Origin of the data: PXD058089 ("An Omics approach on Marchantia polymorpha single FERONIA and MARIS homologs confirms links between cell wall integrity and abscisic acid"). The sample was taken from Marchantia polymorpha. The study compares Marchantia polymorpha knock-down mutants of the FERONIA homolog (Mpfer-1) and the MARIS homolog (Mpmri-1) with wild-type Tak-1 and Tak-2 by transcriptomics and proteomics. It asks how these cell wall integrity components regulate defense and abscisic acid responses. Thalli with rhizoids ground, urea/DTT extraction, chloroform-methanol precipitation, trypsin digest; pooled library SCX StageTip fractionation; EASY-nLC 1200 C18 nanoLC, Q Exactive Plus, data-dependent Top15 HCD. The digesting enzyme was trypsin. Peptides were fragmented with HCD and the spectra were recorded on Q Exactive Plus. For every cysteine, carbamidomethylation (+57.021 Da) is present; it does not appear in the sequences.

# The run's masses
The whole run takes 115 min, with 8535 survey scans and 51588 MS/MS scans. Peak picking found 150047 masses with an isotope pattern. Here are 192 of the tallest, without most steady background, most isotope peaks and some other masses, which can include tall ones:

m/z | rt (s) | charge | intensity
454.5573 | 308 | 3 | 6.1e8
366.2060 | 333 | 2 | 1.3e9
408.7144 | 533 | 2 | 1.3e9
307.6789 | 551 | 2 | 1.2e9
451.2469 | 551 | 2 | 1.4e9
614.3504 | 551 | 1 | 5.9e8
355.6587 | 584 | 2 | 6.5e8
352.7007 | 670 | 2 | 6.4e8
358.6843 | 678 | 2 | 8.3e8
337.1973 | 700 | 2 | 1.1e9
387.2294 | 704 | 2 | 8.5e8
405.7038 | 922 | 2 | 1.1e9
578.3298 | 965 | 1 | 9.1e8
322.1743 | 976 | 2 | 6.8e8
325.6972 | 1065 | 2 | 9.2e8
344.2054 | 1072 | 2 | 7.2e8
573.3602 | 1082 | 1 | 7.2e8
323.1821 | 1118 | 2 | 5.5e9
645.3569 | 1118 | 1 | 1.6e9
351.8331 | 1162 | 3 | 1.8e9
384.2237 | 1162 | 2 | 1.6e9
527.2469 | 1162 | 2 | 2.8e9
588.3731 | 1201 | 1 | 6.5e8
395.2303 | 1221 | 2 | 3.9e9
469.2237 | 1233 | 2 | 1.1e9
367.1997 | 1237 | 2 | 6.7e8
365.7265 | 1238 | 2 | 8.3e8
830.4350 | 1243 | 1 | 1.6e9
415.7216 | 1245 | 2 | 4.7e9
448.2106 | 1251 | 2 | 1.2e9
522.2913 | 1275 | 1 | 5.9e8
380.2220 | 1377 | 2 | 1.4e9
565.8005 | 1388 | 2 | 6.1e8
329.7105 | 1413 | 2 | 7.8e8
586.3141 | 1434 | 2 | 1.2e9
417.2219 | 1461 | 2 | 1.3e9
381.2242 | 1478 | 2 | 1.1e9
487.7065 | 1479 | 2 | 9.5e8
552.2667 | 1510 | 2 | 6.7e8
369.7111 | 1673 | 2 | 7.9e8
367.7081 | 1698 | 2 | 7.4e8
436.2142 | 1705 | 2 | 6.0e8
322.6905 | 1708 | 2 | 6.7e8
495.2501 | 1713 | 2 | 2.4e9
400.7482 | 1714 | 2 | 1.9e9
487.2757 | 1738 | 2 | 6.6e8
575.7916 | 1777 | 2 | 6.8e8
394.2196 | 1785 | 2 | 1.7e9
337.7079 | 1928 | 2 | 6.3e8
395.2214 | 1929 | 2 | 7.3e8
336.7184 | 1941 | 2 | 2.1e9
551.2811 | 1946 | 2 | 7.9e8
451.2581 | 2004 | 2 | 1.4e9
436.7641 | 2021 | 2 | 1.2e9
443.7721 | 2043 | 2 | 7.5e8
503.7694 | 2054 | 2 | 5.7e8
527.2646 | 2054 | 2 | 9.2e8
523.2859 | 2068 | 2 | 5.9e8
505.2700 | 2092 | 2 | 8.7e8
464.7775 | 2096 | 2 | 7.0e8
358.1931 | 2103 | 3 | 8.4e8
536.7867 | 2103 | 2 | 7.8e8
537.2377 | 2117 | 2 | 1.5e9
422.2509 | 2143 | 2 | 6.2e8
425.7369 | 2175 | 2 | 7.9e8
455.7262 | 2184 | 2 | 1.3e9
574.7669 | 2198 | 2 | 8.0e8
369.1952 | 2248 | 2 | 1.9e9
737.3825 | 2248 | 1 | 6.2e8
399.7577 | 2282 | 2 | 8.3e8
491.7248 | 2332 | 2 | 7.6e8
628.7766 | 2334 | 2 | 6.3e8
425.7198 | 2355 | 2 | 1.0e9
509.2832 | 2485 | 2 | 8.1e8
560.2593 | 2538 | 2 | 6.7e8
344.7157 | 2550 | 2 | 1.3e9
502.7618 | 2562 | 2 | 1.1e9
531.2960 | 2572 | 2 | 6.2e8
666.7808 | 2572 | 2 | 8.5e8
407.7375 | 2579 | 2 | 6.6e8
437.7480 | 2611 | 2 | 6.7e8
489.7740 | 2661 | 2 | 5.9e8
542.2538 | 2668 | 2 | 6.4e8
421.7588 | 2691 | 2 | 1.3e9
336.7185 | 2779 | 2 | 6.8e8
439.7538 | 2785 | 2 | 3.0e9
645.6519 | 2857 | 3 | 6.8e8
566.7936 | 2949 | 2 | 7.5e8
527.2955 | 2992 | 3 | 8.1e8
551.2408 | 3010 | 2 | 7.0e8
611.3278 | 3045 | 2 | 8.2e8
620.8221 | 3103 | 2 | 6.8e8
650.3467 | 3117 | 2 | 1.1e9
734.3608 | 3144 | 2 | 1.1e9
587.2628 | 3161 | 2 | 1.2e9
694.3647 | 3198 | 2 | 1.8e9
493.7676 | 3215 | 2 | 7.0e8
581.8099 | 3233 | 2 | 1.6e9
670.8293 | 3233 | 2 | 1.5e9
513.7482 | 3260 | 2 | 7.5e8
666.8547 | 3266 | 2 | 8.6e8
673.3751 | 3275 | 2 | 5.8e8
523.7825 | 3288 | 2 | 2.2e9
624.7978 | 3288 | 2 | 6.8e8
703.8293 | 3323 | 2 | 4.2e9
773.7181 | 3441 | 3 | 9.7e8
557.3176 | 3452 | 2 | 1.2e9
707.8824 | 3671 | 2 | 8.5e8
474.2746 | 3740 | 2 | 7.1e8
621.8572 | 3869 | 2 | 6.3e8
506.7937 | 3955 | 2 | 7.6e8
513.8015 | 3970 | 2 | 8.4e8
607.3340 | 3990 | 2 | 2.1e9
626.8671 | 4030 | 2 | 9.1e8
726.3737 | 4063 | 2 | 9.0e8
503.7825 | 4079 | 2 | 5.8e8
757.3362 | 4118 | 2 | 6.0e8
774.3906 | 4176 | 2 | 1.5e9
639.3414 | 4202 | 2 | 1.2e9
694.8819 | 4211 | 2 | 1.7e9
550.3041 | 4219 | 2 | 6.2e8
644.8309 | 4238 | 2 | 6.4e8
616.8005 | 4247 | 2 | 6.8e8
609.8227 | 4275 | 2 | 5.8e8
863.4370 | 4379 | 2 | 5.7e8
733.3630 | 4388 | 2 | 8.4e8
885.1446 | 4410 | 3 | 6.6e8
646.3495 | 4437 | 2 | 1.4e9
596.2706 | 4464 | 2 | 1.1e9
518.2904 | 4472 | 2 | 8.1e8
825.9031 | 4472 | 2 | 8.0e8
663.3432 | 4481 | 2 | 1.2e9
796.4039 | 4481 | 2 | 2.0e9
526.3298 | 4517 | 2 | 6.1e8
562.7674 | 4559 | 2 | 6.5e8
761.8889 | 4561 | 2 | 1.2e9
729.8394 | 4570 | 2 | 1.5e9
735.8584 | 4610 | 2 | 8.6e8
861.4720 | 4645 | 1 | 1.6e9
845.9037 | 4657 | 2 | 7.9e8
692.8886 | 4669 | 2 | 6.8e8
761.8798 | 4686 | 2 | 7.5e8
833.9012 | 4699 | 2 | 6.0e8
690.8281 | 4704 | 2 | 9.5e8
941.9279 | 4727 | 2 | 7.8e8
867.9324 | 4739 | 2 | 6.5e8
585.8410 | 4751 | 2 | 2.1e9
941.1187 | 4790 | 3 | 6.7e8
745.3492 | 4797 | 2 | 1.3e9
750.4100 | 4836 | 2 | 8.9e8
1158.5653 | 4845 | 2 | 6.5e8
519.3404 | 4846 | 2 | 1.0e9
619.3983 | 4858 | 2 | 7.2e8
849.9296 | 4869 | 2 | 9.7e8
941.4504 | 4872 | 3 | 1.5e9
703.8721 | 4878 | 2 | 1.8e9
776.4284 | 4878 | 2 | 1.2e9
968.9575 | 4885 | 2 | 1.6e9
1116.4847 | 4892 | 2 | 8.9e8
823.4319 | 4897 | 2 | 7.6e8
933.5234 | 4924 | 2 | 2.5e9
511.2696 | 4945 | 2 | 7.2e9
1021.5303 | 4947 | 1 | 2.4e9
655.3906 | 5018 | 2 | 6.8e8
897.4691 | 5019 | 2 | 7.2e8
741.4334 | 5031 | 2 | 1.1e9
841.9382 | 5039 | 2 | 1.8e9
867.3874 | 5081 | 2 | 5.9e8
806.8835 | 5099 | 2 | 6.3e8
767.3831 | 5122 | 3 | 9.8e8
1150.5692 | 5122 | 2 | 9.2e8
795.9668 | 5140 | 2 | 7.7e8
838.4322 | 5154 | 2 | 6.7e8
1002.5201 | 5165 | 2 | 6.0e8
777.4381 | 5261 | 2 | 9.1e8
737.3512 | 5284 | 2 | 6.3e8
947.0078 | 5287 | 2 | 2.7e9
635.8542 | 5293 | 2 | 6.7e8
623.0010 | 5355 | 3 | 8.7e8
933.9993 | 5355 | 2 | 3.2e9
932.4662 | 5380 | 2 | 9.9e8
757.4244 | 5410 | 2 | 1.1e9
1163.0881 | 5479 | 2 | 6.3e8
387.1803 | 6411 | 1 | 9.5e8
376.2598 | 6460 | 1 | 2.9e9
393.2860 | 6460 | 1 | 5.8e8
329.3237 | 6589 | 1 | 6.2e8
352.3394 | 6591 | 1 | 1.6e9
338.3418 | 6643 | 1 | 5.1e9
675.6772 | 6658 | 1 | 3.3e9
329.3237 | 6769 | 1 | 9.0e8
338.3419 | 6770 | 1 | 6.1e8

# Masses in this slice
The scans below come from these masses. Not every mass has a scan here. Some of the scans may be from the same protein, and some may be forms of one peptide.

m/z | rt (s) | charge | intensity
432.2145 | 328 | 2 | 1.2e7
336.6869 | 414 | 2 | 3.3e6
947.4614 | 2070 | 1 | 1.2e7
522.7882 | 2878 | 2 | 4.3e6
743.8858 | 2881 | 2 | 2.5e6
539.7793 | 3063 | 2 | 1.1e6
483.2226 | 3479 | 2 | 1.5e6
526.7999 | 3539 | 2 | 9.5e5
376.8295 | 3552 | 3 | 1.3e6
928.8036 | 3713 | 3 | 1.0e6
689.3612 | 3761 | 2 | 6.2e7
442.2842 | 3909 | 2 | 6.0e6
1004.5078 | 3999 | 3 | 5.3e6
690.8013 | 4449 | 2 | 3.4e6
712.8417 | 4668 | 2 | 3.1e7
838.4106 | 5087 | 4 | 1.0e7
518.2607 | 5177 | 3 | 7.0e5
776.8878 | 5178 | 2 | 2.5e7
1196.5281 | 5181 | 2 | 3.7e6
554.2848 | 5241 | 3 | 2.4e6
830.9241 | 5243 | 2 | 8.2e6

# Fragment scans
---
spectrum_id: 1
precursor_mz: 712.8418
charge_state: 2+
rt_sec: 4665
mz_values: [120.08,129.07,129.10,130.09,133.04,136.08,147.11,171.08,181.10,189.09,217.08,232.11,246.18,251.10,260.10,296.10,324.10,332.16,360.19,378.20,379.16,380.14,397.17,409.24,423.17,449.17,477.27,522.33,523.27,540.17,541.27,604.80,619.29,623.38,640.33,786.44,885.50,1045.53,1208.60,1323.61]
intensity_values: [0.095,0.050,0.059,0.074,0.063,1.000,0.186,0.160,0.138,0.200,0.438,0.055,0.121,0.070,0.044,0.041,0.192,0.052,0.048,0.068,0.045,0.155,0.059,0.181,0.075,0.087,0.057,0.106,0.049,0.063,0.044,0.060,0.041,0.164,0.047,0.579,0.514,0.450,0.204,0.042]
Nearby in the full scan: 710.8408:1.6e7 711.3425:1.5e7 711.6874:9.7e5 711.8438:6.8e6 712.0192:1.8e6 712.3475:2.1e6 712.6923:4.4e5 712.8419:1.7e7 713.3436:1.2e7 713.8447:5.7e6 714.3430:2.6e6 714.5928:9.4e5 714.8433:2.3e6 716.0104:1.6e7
Match: TDYCVYTLYVK [0.99]
Source protein: Uncharacterized protein (Mp_zg00240, A0A176VHM5)
Annotation:
ion	m/z
y1-H2O	129.10
y1-NH3	130.09
immonium C(cam)	133.04
immonium Y	136.08
y1	147.11
a2	189.09
b2	217.08
internal CV-CO	232.11
y2	246.18
internal CV	260.10
internal YC-CO	296.10
internal YC	324.10
internal YTL-H2O	360.19
internal YTL	378.20
b3	380.14
y3	409.24
internal YCV	423.17
internal VYTL	477.27
y4	522.33
y8++	523.27
b4	540.17
y9++	604.80
y5	623.38
y6	786.44
y7	885.50
y8	1045.53
y9	1208.60
y10	1323.61

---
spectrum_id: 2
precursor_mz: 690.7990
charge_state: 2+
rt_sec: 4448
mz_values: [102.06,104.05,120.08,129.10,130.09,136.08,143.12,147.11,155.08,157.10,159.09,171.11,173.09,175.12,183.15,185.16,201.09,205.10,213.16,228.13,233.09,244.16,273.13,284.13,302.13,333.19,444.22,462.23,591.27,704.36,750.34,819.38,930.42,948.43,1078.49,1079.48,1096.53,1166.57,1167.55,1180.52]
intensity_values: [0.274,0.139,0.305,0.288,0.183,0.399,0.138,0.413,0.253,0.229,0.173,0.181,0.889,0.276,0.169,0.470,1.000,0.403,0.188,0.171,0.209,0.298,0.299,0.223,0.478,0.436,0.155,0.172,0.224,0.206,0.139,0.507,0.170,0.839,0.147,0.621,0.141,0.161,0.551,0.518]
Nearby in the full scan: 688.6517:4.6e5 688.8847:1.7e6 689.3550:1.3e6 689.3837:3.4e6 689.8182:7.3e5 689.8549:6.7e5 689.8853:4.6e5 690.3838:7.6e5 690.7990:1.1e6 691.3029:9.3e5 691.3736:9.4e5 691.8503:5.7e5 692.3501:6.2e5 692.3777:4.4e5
Match: AETMEDLEEWK [0.90]
Source protein: Rho-GAP domain-containing protein (MARPO_0008s0253, A0A2R6XN26)
Annotation:
ion	m/z
immonium E	102.06
immonium M	104.05
y1-H2O	129.10
y1-NH3	130.09
y1	147.11
immonium W	159.09
a2	173.09
b2	201.09
internal TM-CO	205.10
internal TM	233.09
b3-H2O	284.13
b3	302.13
y2	333.19
y3-H2O	444.22
y3	462.23
y4	591.27
y5	704.36
y6	819.38
y7-H2O	930.42
y7	948.43
y8	1079.48
y9	1180.52

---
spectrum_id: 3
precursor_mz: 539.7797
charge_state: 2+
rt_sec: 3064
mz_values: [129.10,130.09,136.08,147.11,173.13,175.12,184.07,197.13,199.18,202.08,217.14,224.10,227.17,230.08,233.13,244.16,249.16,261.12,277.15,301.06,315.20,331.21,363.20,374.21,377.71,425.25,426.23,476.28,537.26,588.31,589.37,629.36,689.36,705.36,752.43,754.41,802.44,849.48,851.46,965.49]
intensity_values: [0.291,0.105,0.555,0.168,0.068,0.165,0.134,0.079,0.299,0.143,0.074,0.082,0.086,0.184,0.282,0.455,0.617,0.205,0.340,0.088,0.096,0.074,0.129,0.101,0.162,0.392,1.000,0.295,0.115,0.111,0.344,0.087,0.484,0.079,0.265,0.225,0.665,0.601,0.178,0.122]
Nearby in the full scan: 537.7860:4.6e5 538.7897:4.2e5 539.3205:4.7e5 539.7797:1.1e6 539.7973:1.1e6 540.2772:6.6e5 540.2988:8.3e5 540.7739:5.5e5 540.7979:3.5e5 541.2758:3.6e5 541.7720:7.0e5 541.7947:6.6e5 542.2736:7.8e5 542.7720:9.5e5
Match: NDPYLLSTR [0.99]
Source protein: Uncharacterized protein (Mp_6g18530, A0AAF6BTF9)
Annotation:
ion	m/z
immonium Y	136.08
y1	175.12
a2	202.08
b2	230.08
y3	363.20
internal PYL	374.21
y7++	425.25
y4	476.28
y5	589.37
y6	752.43
y7	849.48

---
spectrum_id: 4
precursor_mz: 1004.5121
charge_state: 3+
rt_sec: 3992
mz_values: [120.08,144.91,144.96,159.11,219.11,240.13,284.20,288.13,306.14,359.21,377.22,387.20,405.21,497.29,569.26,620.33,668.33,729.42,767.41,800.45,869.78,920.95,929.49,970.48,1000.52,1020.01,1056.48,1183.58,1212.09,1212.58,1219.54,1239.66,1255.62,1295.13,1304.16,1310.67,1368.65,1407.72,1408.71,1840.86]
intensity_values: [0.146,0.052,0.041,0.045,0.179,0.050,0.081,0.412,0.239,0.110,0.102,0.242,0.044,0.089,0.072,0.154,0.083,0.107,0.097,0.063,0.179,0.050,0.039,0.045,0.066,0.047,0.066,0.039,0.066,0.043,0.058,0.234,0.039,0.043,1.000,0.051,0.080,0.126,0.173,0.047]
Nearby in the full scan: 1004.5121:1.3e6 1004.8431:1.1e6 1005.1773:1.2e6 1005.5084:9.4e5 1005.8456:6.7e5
Match: FASVPSGGGGGVVVSSGGGGGAAPAAAEAPKVEEK [0.90]
Source protein: Uncharacterized protein (AXG93_1330s1040, A0A176VV37)
Annotation:
ion	m/z
immonium F	120.08
b2	219.11
internal AAP	240.13
b3-H2O	288.13
b3	306.14
a4	377.22
b4-H2O	387.20
b4	405.21
y12++	620.33
y6	729.42
y7	800.45
y21++	920.95
y8	929.49
y22++	970.48
y9	1000.52
y23++	1020.01
y28++	1183.58
y29++	1212.09
y12	1239.66
y30++	1255.62
b32-H2O++	1295.13
b32++	1304.16
y13	1310.67
b33++	1368.65
y21	1840.86

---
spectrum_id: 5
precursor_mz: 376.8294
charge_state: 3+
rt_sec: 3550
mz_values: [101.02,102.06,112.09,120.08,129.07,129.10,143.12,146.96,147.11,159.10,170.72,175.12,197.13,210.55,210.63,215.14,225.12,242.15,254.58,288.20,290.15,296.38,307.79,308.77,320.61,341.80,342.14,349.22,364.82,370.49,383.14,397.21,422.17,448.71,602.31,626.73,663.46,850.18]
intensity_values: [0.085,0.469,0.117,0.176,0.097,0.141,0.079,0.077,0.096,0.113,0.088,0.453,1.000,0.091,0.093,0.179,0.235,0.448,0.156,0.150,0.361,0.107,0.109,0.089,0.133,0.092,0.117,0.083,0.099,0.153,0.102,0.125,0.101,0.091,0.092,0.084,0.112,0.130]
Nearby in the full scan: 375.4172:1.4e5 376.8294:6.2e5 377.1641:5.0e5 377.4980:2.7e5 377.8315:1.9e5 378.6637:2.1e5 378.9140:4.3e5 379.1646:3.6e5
Match: unidentified

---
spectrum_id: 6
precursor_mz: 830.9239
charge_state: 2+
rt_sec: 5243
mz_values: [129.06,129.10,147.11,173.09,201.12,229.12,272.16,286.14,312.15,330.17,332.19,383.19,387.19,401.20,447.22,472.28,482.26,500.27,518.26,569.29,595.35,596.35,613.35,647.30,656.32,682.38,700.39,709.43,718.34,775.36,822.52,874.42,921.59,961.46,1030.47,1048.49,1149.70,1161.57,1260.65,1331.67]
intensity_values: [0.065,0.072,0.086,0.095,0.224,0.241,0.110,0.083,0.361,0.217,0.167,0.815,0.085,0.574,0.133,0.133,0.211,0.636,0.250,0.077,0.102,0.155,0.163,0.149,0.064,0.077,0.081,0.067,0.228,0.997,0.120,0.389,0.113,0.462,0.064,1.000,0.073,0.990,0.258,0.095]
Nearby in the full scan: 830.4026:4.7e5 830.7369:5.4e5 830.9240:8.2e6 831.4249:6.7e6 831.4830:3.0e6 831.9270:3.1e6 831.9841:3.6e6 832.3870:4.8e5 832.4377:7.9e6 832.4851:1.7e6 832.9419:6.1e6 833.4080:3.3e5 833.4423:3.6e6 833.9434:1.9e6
Match: DLTAVLSSVGAEADNAK [0.99]
Source protein: Uncharacterized protein (AXG93_1330s1040, A0A176VV37)
Annotation:
ion	m/z
internal GA	129.06
y1-H2O	129.10
y1	147.11
internal TA	173.09
a2	201.12
b2	229.12
internal TAV	272.16
b3-H2O	312.15
b3	330.17
y3	332.19
b4-H2O	383.19
b4	401.20
y4	447.22
a5	472.28
b5-H2O	482.26
b5	500.27
y5	518.26
b6-H2O	595.35
b6	613.35
y6	647.30
b7-H2O	682.38
b7	700.39
y7	718.34
y8	775.36
y9	874.42
y10	961.46
y11-H2O	1030.47
y11	1048.49
y12	1161.57
y13	1260.65
y14	1331.67

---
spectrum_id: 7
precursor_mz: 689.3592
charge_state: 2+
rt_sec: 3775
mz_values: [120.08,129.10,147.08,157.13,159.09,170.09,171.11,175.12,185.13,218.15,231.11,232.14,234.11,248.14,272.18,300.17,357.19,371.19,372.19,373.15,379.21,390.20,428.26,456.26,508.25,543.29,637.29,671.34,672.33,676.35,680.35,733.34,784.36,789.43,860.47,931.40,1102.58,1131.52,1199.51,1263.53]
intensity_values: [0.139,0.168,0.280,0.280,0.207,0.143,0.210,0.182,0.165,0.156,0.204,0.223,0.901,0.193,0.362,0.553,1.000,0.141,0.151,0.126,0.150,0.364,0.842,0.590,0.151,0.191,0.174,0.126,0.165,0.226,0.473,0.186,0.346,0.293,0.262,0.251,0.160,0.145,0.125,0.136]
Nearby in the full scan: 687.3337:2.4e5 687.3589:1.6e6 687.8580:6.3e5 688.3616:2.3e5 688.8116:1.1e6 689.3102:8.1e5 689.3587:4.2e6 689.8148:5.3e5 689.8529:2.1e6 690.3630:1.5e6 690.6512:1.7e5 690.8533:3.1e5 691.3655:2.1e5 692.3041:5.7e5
Match: QFNQALEESIAK [0.90]
Source protein: galactinol--sucrose galactosyltransferase (Mp_3g19770, A0AAF6B2P3)
Annotation:
ion	m/z
immonium F	120.08
y1-H2O	129.10
y2	218.15
a2	248.14
b3-NH3	373.15
y6	676.35
parent-H2O++	680.35
y7	789.43
y8	860.47
y10	1102.58

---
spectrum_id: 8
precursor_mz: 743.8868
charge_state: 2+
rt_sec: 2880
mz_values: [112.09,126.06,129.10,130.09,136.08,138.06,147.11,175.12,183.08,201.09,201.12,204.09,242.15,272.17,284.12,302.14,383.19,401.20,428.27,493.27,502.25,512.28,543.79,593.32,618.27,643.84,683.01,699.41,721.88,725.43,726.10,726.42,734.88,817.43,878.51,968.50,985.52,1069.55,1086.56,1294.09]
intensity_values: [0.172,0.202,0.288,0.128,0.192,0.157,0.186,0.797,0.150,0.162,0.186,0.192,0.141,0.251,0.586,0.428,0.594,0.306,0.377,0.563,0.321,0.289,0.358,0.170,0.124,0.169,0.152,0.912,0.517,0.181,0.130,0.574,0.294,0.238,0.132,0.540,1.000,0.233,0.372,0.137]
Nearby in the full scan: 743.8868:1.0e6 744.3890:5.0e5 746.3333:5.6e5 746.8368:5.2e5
Match: [+42.0106]-SATVTPAPYERPR [0.99]
Source protein: Rho-GAP domain-containing protein (MARPO_0008s0253, A0A2R6XN26)
Annotation:
ion	m/z
immonium R-NH3	112.09
immonium Y	136.08
y1	175.12
b2-H2O	183.08
b2	201.09
internal TV	201.12
y2	272.17
b3-H2O	284.12
b3	302.14
b4-H2O	383.19
b4	401.20
y3	428.27
y8++	493.27
b5	502.25
y9++	543.79
y10++	593.32
y11++	643.84
parent-H2O++	734.88
y6	817.43
y8-NH3	968.50
y8	985.52
y9-NH3	1069.55
y9	1086.56

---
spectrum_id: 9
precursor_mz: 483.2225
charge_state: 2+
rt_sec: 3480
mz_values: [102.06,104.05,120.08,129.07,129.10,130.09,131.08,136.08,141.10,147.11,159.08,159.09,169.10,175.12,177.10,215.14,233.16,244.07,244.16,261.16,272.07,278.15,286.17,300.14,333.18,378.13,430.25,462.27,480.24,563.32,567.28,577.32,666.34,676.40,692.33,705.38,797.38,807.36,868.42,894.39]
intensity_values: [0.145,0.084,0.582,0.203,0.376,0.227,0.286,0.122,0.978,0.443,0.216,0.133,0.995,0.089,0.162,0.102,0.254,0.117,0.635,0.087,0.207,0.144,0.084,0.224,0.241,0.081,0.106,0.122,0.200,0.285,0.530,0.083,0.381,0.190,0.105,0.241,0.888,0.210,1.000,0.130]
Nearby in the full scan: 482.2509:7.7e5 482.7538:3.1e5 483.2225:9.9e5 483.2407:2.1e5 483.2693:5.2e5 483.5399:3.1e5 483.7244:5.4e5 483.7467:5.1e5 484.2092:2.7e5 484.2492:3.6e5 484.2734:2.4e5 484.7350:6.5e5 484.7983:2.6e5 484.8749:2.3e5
Match: ASDDFWPK [0.99]
Source protein: galactinol--sucrose galactosyltransferase (Mp_3g19770, A0AAF6B2P3)
Annotation:
ion	m/z
immonium F	120.08
y1-H2O	129.10
y1-NH3	130.09
a2	131.08
y1	147.11
b2	159.08
immonium W	159.09
y2	244.16
internal DDF	378.13
y3	430.25
y4	577.32
y5	692.33
y6	807.36
y7	894.39

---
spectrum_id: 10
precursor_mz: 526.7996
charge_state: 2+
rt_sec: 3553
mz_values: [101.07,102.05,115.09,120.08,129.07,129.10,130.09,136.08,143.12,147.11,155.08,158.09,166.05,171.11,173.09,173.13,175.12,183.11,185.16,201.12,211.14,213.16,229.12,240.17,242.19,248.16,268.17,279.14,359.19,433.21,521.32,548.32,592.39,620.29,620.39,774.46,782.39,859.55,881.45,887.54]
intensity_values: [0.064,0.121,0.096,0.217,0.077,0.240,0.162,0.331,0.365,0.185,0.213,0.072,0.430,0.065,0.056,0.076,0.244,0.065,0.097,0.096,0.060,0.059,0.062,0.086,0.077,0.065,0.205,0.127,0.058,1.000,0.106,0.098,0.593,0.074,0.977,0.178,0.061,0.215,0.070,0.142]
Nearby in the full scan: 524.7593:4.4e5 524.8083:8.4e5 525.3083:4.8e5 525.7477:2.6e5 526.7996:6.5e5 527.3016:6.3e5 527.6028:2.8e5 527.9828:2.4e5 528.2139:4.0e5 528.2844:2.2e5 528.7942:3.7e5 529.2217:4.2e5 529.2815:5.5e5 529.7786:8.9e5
Match: unidentified

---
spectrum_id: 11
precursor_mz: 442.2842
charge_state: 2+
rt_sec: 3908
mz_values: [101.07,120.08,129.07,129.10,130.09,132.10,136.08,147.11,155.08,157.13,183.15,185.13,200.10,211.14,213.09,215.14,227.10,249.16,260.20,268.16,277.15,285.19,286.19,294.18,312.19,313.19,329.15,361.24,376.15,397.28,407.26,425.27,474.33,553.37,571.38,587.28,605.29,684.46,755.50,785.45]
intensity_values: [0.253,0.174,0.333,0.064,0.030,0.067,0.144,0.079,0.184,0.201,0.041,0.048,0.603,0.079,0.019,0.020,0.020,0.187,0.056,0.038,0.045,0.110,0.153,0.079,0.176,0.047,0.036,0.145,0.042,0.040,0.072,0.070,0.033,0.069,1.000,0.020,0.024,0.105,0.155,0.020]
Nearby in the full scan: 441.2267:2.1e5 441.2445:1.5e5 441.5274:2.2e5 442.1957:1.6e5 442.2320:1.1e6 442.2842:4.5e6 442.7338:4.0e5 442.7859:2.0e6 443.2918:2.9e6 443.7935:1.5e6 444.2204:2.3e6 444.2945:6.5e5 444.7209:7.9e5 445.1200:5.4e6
Match: GAAIPLTLK [0.99]
Source protein: galactinol--sucrose galactosyltransferase (Mp_3g19770, A0AAF6B2P3)
Annotation:
ion	m/z
a2	101.07
b2	129.07
y1-H2O	129.10
y1-NH3	130.09
y1	147.11
internal AI-CO	157.13
internal IP-CO	183.15
internal AI	185.13
b3	200.10
internal IP	211.14
internal LT	215.14
y2	260.20
a4	285.19
y5++	286.19
internal PLT-H2O	294.18
internal PLT	312.19
b4	313.19
y3	361.24
internal IPLT	425.27
y5-H2O	553.37
y5	571.38
y6	684.46
y7	755.50

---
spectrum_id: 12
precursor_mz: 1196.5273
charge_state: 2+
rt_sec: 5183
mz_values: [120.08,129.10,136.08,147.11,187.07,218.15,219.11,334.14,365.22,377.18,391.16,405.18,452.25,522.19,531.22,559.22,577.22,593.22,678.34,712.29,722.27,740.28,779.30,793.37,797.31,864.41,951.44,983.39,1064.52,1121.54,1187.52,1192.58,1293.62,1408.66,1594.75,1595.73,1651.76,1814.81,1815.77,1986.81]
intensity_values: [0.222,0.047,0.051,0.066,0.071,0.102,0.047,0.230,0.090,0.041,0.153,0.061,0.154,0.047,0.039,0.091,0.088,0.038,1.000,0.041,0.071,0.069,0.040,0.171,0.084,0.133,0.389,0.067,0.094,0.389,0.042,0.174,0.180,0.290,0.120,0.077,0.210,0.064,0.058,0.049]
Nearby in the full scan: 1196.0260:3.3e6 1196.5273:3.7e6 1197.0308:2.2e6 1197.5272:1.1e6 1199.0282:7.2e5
Match: GEFAGDYGWDTAGLSADPESFAK via the M+1 peak [0.99]
Source protein: Chlorophyll a-b binding protein, chloroplastic (AXG93_3698s1030, A0A176VXC6)
Annotation:
ion	m/z
immonium F	120.08
y1-H2O	129.10
immonium Y	136.08
y1	147.11
b2	187.07
y2	218.15
internal FA	219.11
b3	334.14
y3	365.22
a4	377.18
internal FAGD	391.16
b4	405.18
y4	452.25
internal DYGW	522.19
b6-H2O	559.22
b6	577.22
y6	678.34
a7	712.29
b7-H2O	722.27
b7	740.28
b8-H2O	779.30
y7	793.37
b8	797.31
y8	864.41
y9	951.44
b9	983.39
y10	1064.52
y11	1121.54
parent-NH3++	1187.52
y12	1192.58
y13	1293.62
y14	1408.66
y15	1594.75
y16	1651.76
y17	1814.81

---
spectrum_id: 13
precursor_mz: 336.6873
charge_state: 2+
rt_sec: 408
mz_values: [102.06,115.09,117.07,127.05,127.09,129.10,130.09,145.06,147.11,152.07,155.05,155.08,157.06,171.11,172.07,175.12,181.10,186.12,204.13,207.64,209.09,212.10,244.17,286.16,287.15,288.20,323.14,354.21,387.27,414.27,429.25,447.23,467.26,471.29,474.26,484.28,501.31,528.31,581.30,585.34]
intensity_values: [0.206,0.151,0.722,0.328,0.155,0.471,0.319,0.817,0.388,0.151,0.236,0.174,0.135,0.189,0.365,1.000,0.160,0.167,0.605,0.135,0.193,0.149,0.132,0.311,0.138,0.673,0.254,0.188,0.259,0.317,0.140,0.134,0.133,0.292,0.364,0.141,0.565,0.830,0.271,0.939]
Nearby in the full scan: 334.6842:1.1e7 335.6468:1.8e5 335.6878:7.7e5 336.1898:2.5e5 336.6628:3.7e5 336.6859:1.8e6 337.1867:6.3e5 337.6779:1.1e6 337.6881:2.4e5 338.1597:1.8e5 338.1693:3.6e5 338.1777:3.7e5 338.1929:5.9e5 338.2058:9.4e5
Match: SGGGPLGK [0.99]
Source protein: Chlorophyll a-b binding protein, chloroplastic (AXG93_3698s1030, A0A176VXC6)
Annotation:
ion	m/z
a2	117.07
b2-H2O	127.05
internal GP-CO	127.09
y1-H2O	129.10
y1-NH3	130.09
b2	145.06
y1	147.11
internal GP	155.08
internal LG	171.11
internal GGG	172.07
y2-H2O	186.12
y2	204.13
y4++	207.64
internal GGP	212.10
y4	414.27
y5	471.29
y6	528.31
y7	585.34

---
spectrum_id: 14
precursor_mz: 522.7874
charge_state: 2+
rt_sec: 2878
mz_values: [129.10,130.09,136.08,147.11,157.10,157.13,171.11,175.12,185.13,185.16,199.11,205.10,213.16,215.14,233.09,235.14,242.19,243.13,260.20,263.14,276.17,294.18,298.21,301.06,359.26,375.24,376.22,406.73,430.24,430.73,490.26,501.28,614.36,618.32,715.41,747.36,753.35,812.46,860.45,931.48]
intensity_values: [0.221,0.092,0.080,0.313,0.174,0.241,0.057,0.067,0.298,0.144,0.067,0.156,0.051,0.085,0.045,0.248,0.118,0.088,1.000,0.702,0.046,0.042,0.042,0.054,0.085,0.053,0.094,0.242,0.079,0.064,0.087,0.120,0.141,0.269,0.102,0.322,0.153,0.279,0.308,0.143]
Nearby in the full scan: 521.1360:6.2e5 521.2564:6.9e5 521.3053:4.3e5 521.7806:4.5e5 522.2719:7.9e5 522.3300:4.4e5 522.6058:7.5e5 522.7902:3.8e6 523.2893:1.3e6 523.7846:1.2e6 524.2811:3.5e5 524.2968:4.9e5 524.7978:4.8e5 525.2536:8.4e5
Match: LALEQDVTR [0.99]
Source protein: Rho-GAP domain-containing protein (MARPO_0008s0253, A0A2R6XN26)
Annotation:
ion	m/z
a2	157.13
y1	175.12
b2	185.13
y2	276.17
b3	298.21
y3	375.24
y7++	430.73
y4	490.26
y5	618.32
y6	747.36
y7	860.45
y8	931.48

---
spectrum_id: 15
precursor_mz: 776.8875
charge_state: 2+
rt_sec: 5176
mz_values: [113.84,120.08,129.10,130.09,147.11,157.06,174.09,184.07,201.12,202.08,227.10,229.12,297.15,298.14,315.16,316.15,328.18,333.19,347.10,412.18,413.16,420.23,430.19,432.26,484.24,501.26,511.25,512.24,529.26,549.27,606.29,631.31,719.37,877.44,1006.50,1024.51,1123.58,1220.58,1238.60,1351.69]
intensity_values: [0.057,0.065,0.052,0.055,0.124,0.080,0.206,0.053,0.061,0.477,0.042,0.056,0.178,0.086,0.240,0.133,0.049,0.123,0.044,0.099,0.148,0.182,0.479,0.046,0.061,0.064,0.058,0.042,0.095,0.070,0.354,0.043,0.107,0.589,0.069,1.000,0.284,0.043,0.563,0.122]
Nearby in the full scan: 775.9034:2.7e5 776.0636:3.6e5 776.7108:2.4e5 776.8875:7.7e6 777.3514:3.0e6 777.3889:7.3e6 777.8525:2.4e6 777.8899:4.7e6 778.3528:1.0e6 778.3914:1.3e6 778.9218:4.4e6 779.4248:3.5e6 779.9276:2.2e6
Match: NSLDVFTGLGECLK [0.99]
Source protein: Uncharacterized protein (Mp_zg00240, A0A176VHM5)
Annotation:
ion	m/z
immonium F	120.08
y1-H2O	129.10
y1-NH3	130.09
y1	147.11
a2	174.09
b2-H2O	184.07
internal SL	201.12
b2	202.08
internal LD	229.12
b3-H2O	297.15
b3-NH3	298.14
b3	315.16
internal SLD	316.15
internal LDV	328.18
internal GEC	347.10
b4-H2O	412.18
b4-NH3	413.16
y3	420.23
b4	430.19
a5	501.26
b5-H2O	511.25
b5-NH3	512.24
b5	529.26
y4	549.27
y5	606.29
y6	719.37
y8	877.44
y9-H2O	1006.50
y9	1024.51
y10	1123.58
y11-H2O	1220.58
y11	1238.60
y12	1351.69

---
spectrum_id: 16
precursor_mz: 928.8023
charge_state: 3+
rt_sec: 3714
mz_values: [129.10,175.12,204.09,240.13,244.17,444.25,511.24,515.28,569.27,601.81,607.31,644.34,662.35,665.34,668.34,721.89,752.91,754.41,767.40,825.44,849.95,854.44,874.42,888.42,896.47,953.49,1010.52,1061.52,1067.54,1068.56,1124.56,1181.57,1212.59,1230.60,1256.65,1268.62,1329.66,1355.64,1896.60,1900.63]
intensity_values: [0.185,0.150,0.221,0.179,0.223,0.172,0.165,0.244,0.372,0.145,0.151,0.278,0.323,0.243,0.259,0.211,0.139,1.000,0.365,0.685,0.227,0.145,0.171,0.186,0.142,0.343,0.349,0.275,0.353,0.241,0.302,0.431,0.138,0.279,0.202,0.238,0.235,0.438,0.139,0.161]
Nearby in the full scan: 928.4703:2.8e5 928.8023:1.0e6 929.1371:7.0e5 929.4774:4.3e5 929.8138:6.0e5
Match: EKFASVPSGGGGGVVVSSGGGGGAAPAAAEAPK via the M+1 peak [0.99]
Source protein: Uncharacterized protein (AXG93_1330s1040, A0A176VV37)
Annotation:
ion	m/z
y1-H2O	129.10
b2-H2O	240.13
y2	244.17
y4	444.25
internal PAAAEA	511.24
y5	515.28
b6-H2O	644.34
b6	662.35
b15++	665.34
y8	754.41
y9	825.44
y10	896.47
y11	953.49
y12	1010.52
y27++	1061.52
y13	1067.54
y14	1124.56
y15	1181.57
b14-H2O	1212.59
b14	1230.60
y16	1268.62
b15	1329.66
y17	1355.64

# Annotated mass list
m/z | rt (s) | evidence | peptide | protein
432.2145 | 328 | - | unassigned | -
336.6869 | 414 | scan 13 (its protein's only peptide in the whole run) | SGGGPLGK | Chlorophyll a-b binding protein, chloroplastic (A0A176VXC6) (rests on one peptide)
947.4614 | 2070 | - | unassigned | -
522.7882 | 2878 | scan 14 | LALEQDVTR | Rho-GAP domain-containing protein (A0A2R6XN26)
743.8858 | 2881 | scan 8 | [+42.0106]-SATVTPAPYERPR | Rho-GAP domain-containing protein (A0A2R6XN26)
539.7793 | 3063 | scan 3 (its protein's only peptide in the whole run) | NDPYLLSTR | Uncharacterized protein (A0AAF6BTF9) (rests on one peptide)
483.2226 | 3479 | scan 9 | ASDDFWPK | galactinol--sucrose galactosyltransferase (A0AAF6B2P3)
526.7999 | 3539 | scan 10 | unassigned | -
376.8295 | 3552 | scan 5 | unassigned | -
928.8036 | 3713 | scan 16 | EKFASVPSGGGGGVVVSSGGGGGAAPAAAEAPK via the M+1 peak | Uncharacterized protein (A0A176VV37)
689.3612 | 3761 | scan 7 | QFNQALEESIAK | galactinol--sucrose galactosyltransferase (A0AAF6B2P3)
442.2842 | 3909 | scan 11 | GAAIPLTLK | galactinol--sucrose galactosyltransferase (A0AAF6B2P3)
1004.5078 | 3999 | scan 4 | FASVPSGGGGGVVVSSGGGGGAAPAAAEAPKVEEK | Uncharacterized protein (A0A176VV37)
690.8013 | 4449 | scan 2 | AETMEDLEEWK | Rho-GAP domain-containing protein (A0A2R6XN26)
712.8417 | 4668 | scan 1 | TDYCVYTLYVK | Uncharacterized protein (A0A176VHM5)
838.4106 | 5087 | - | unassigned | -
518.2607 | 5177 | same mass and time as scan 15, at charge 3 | NSLDVFTGLGECLK | Uncharacterized protein (A0A176VHM5)
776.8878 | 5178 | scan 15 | NSLDVFTGLGECLK | Uncharacterized protein (A0A176VHM5)
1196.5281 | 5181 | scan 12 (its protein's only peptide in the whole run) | GEFAGDYGWDTAGLSADPESFAK via the M+1 peak | Chlorophyll a-b binding protein, chloroplastic (A0A176VXC6) (rests on one peptide)
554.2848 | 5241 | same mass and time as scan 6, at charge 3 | DLTAVLSSVGAEADNAK | Uncharacterized protein (A0A176VV37)
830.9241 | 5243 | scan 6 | DLTAVLSSVGAEADNAK | Uncharacterized protein (A0A176VV37)

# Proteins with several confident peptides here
- Scans 1 and 15: 2 peptides of Uncharacterized protein (Mp_zg00240, A0A176VHM5). These scans cover residues 21-31 and 79-92 of its 163 residues.
- Scans 2, 8 and 14: 3 peptides of Rho-GAP domain-containing protein (MARPO_0008s0253, A0A2R6XN26). These scans cover residues 2-14, 112-122 and 625-633 of its 948 residues.
- Scans 4, 6 and 16: 3 peptides of Uncharacterized protein (AXG93_1330s1040, A0A176VV37). These scans cover residues 22-38 and 60-96 of its 113 residues.
- Scans 7, 9 and 11: 3 peptides of galactinol--sucrose galactosyltransferase (Mp_3g19770, A0AAF6B2P3). These scans cover residues 573-584, 613-620 and 800-808 of its 956 residues.
- Scans 12 and 13: 2 peptides of Chlorophyll a-b binding protein, chloroplastic (AXG93_3698s1030, A0A176VXC6). These scans cover residues 94-116 and 200-207 of its 291 residues.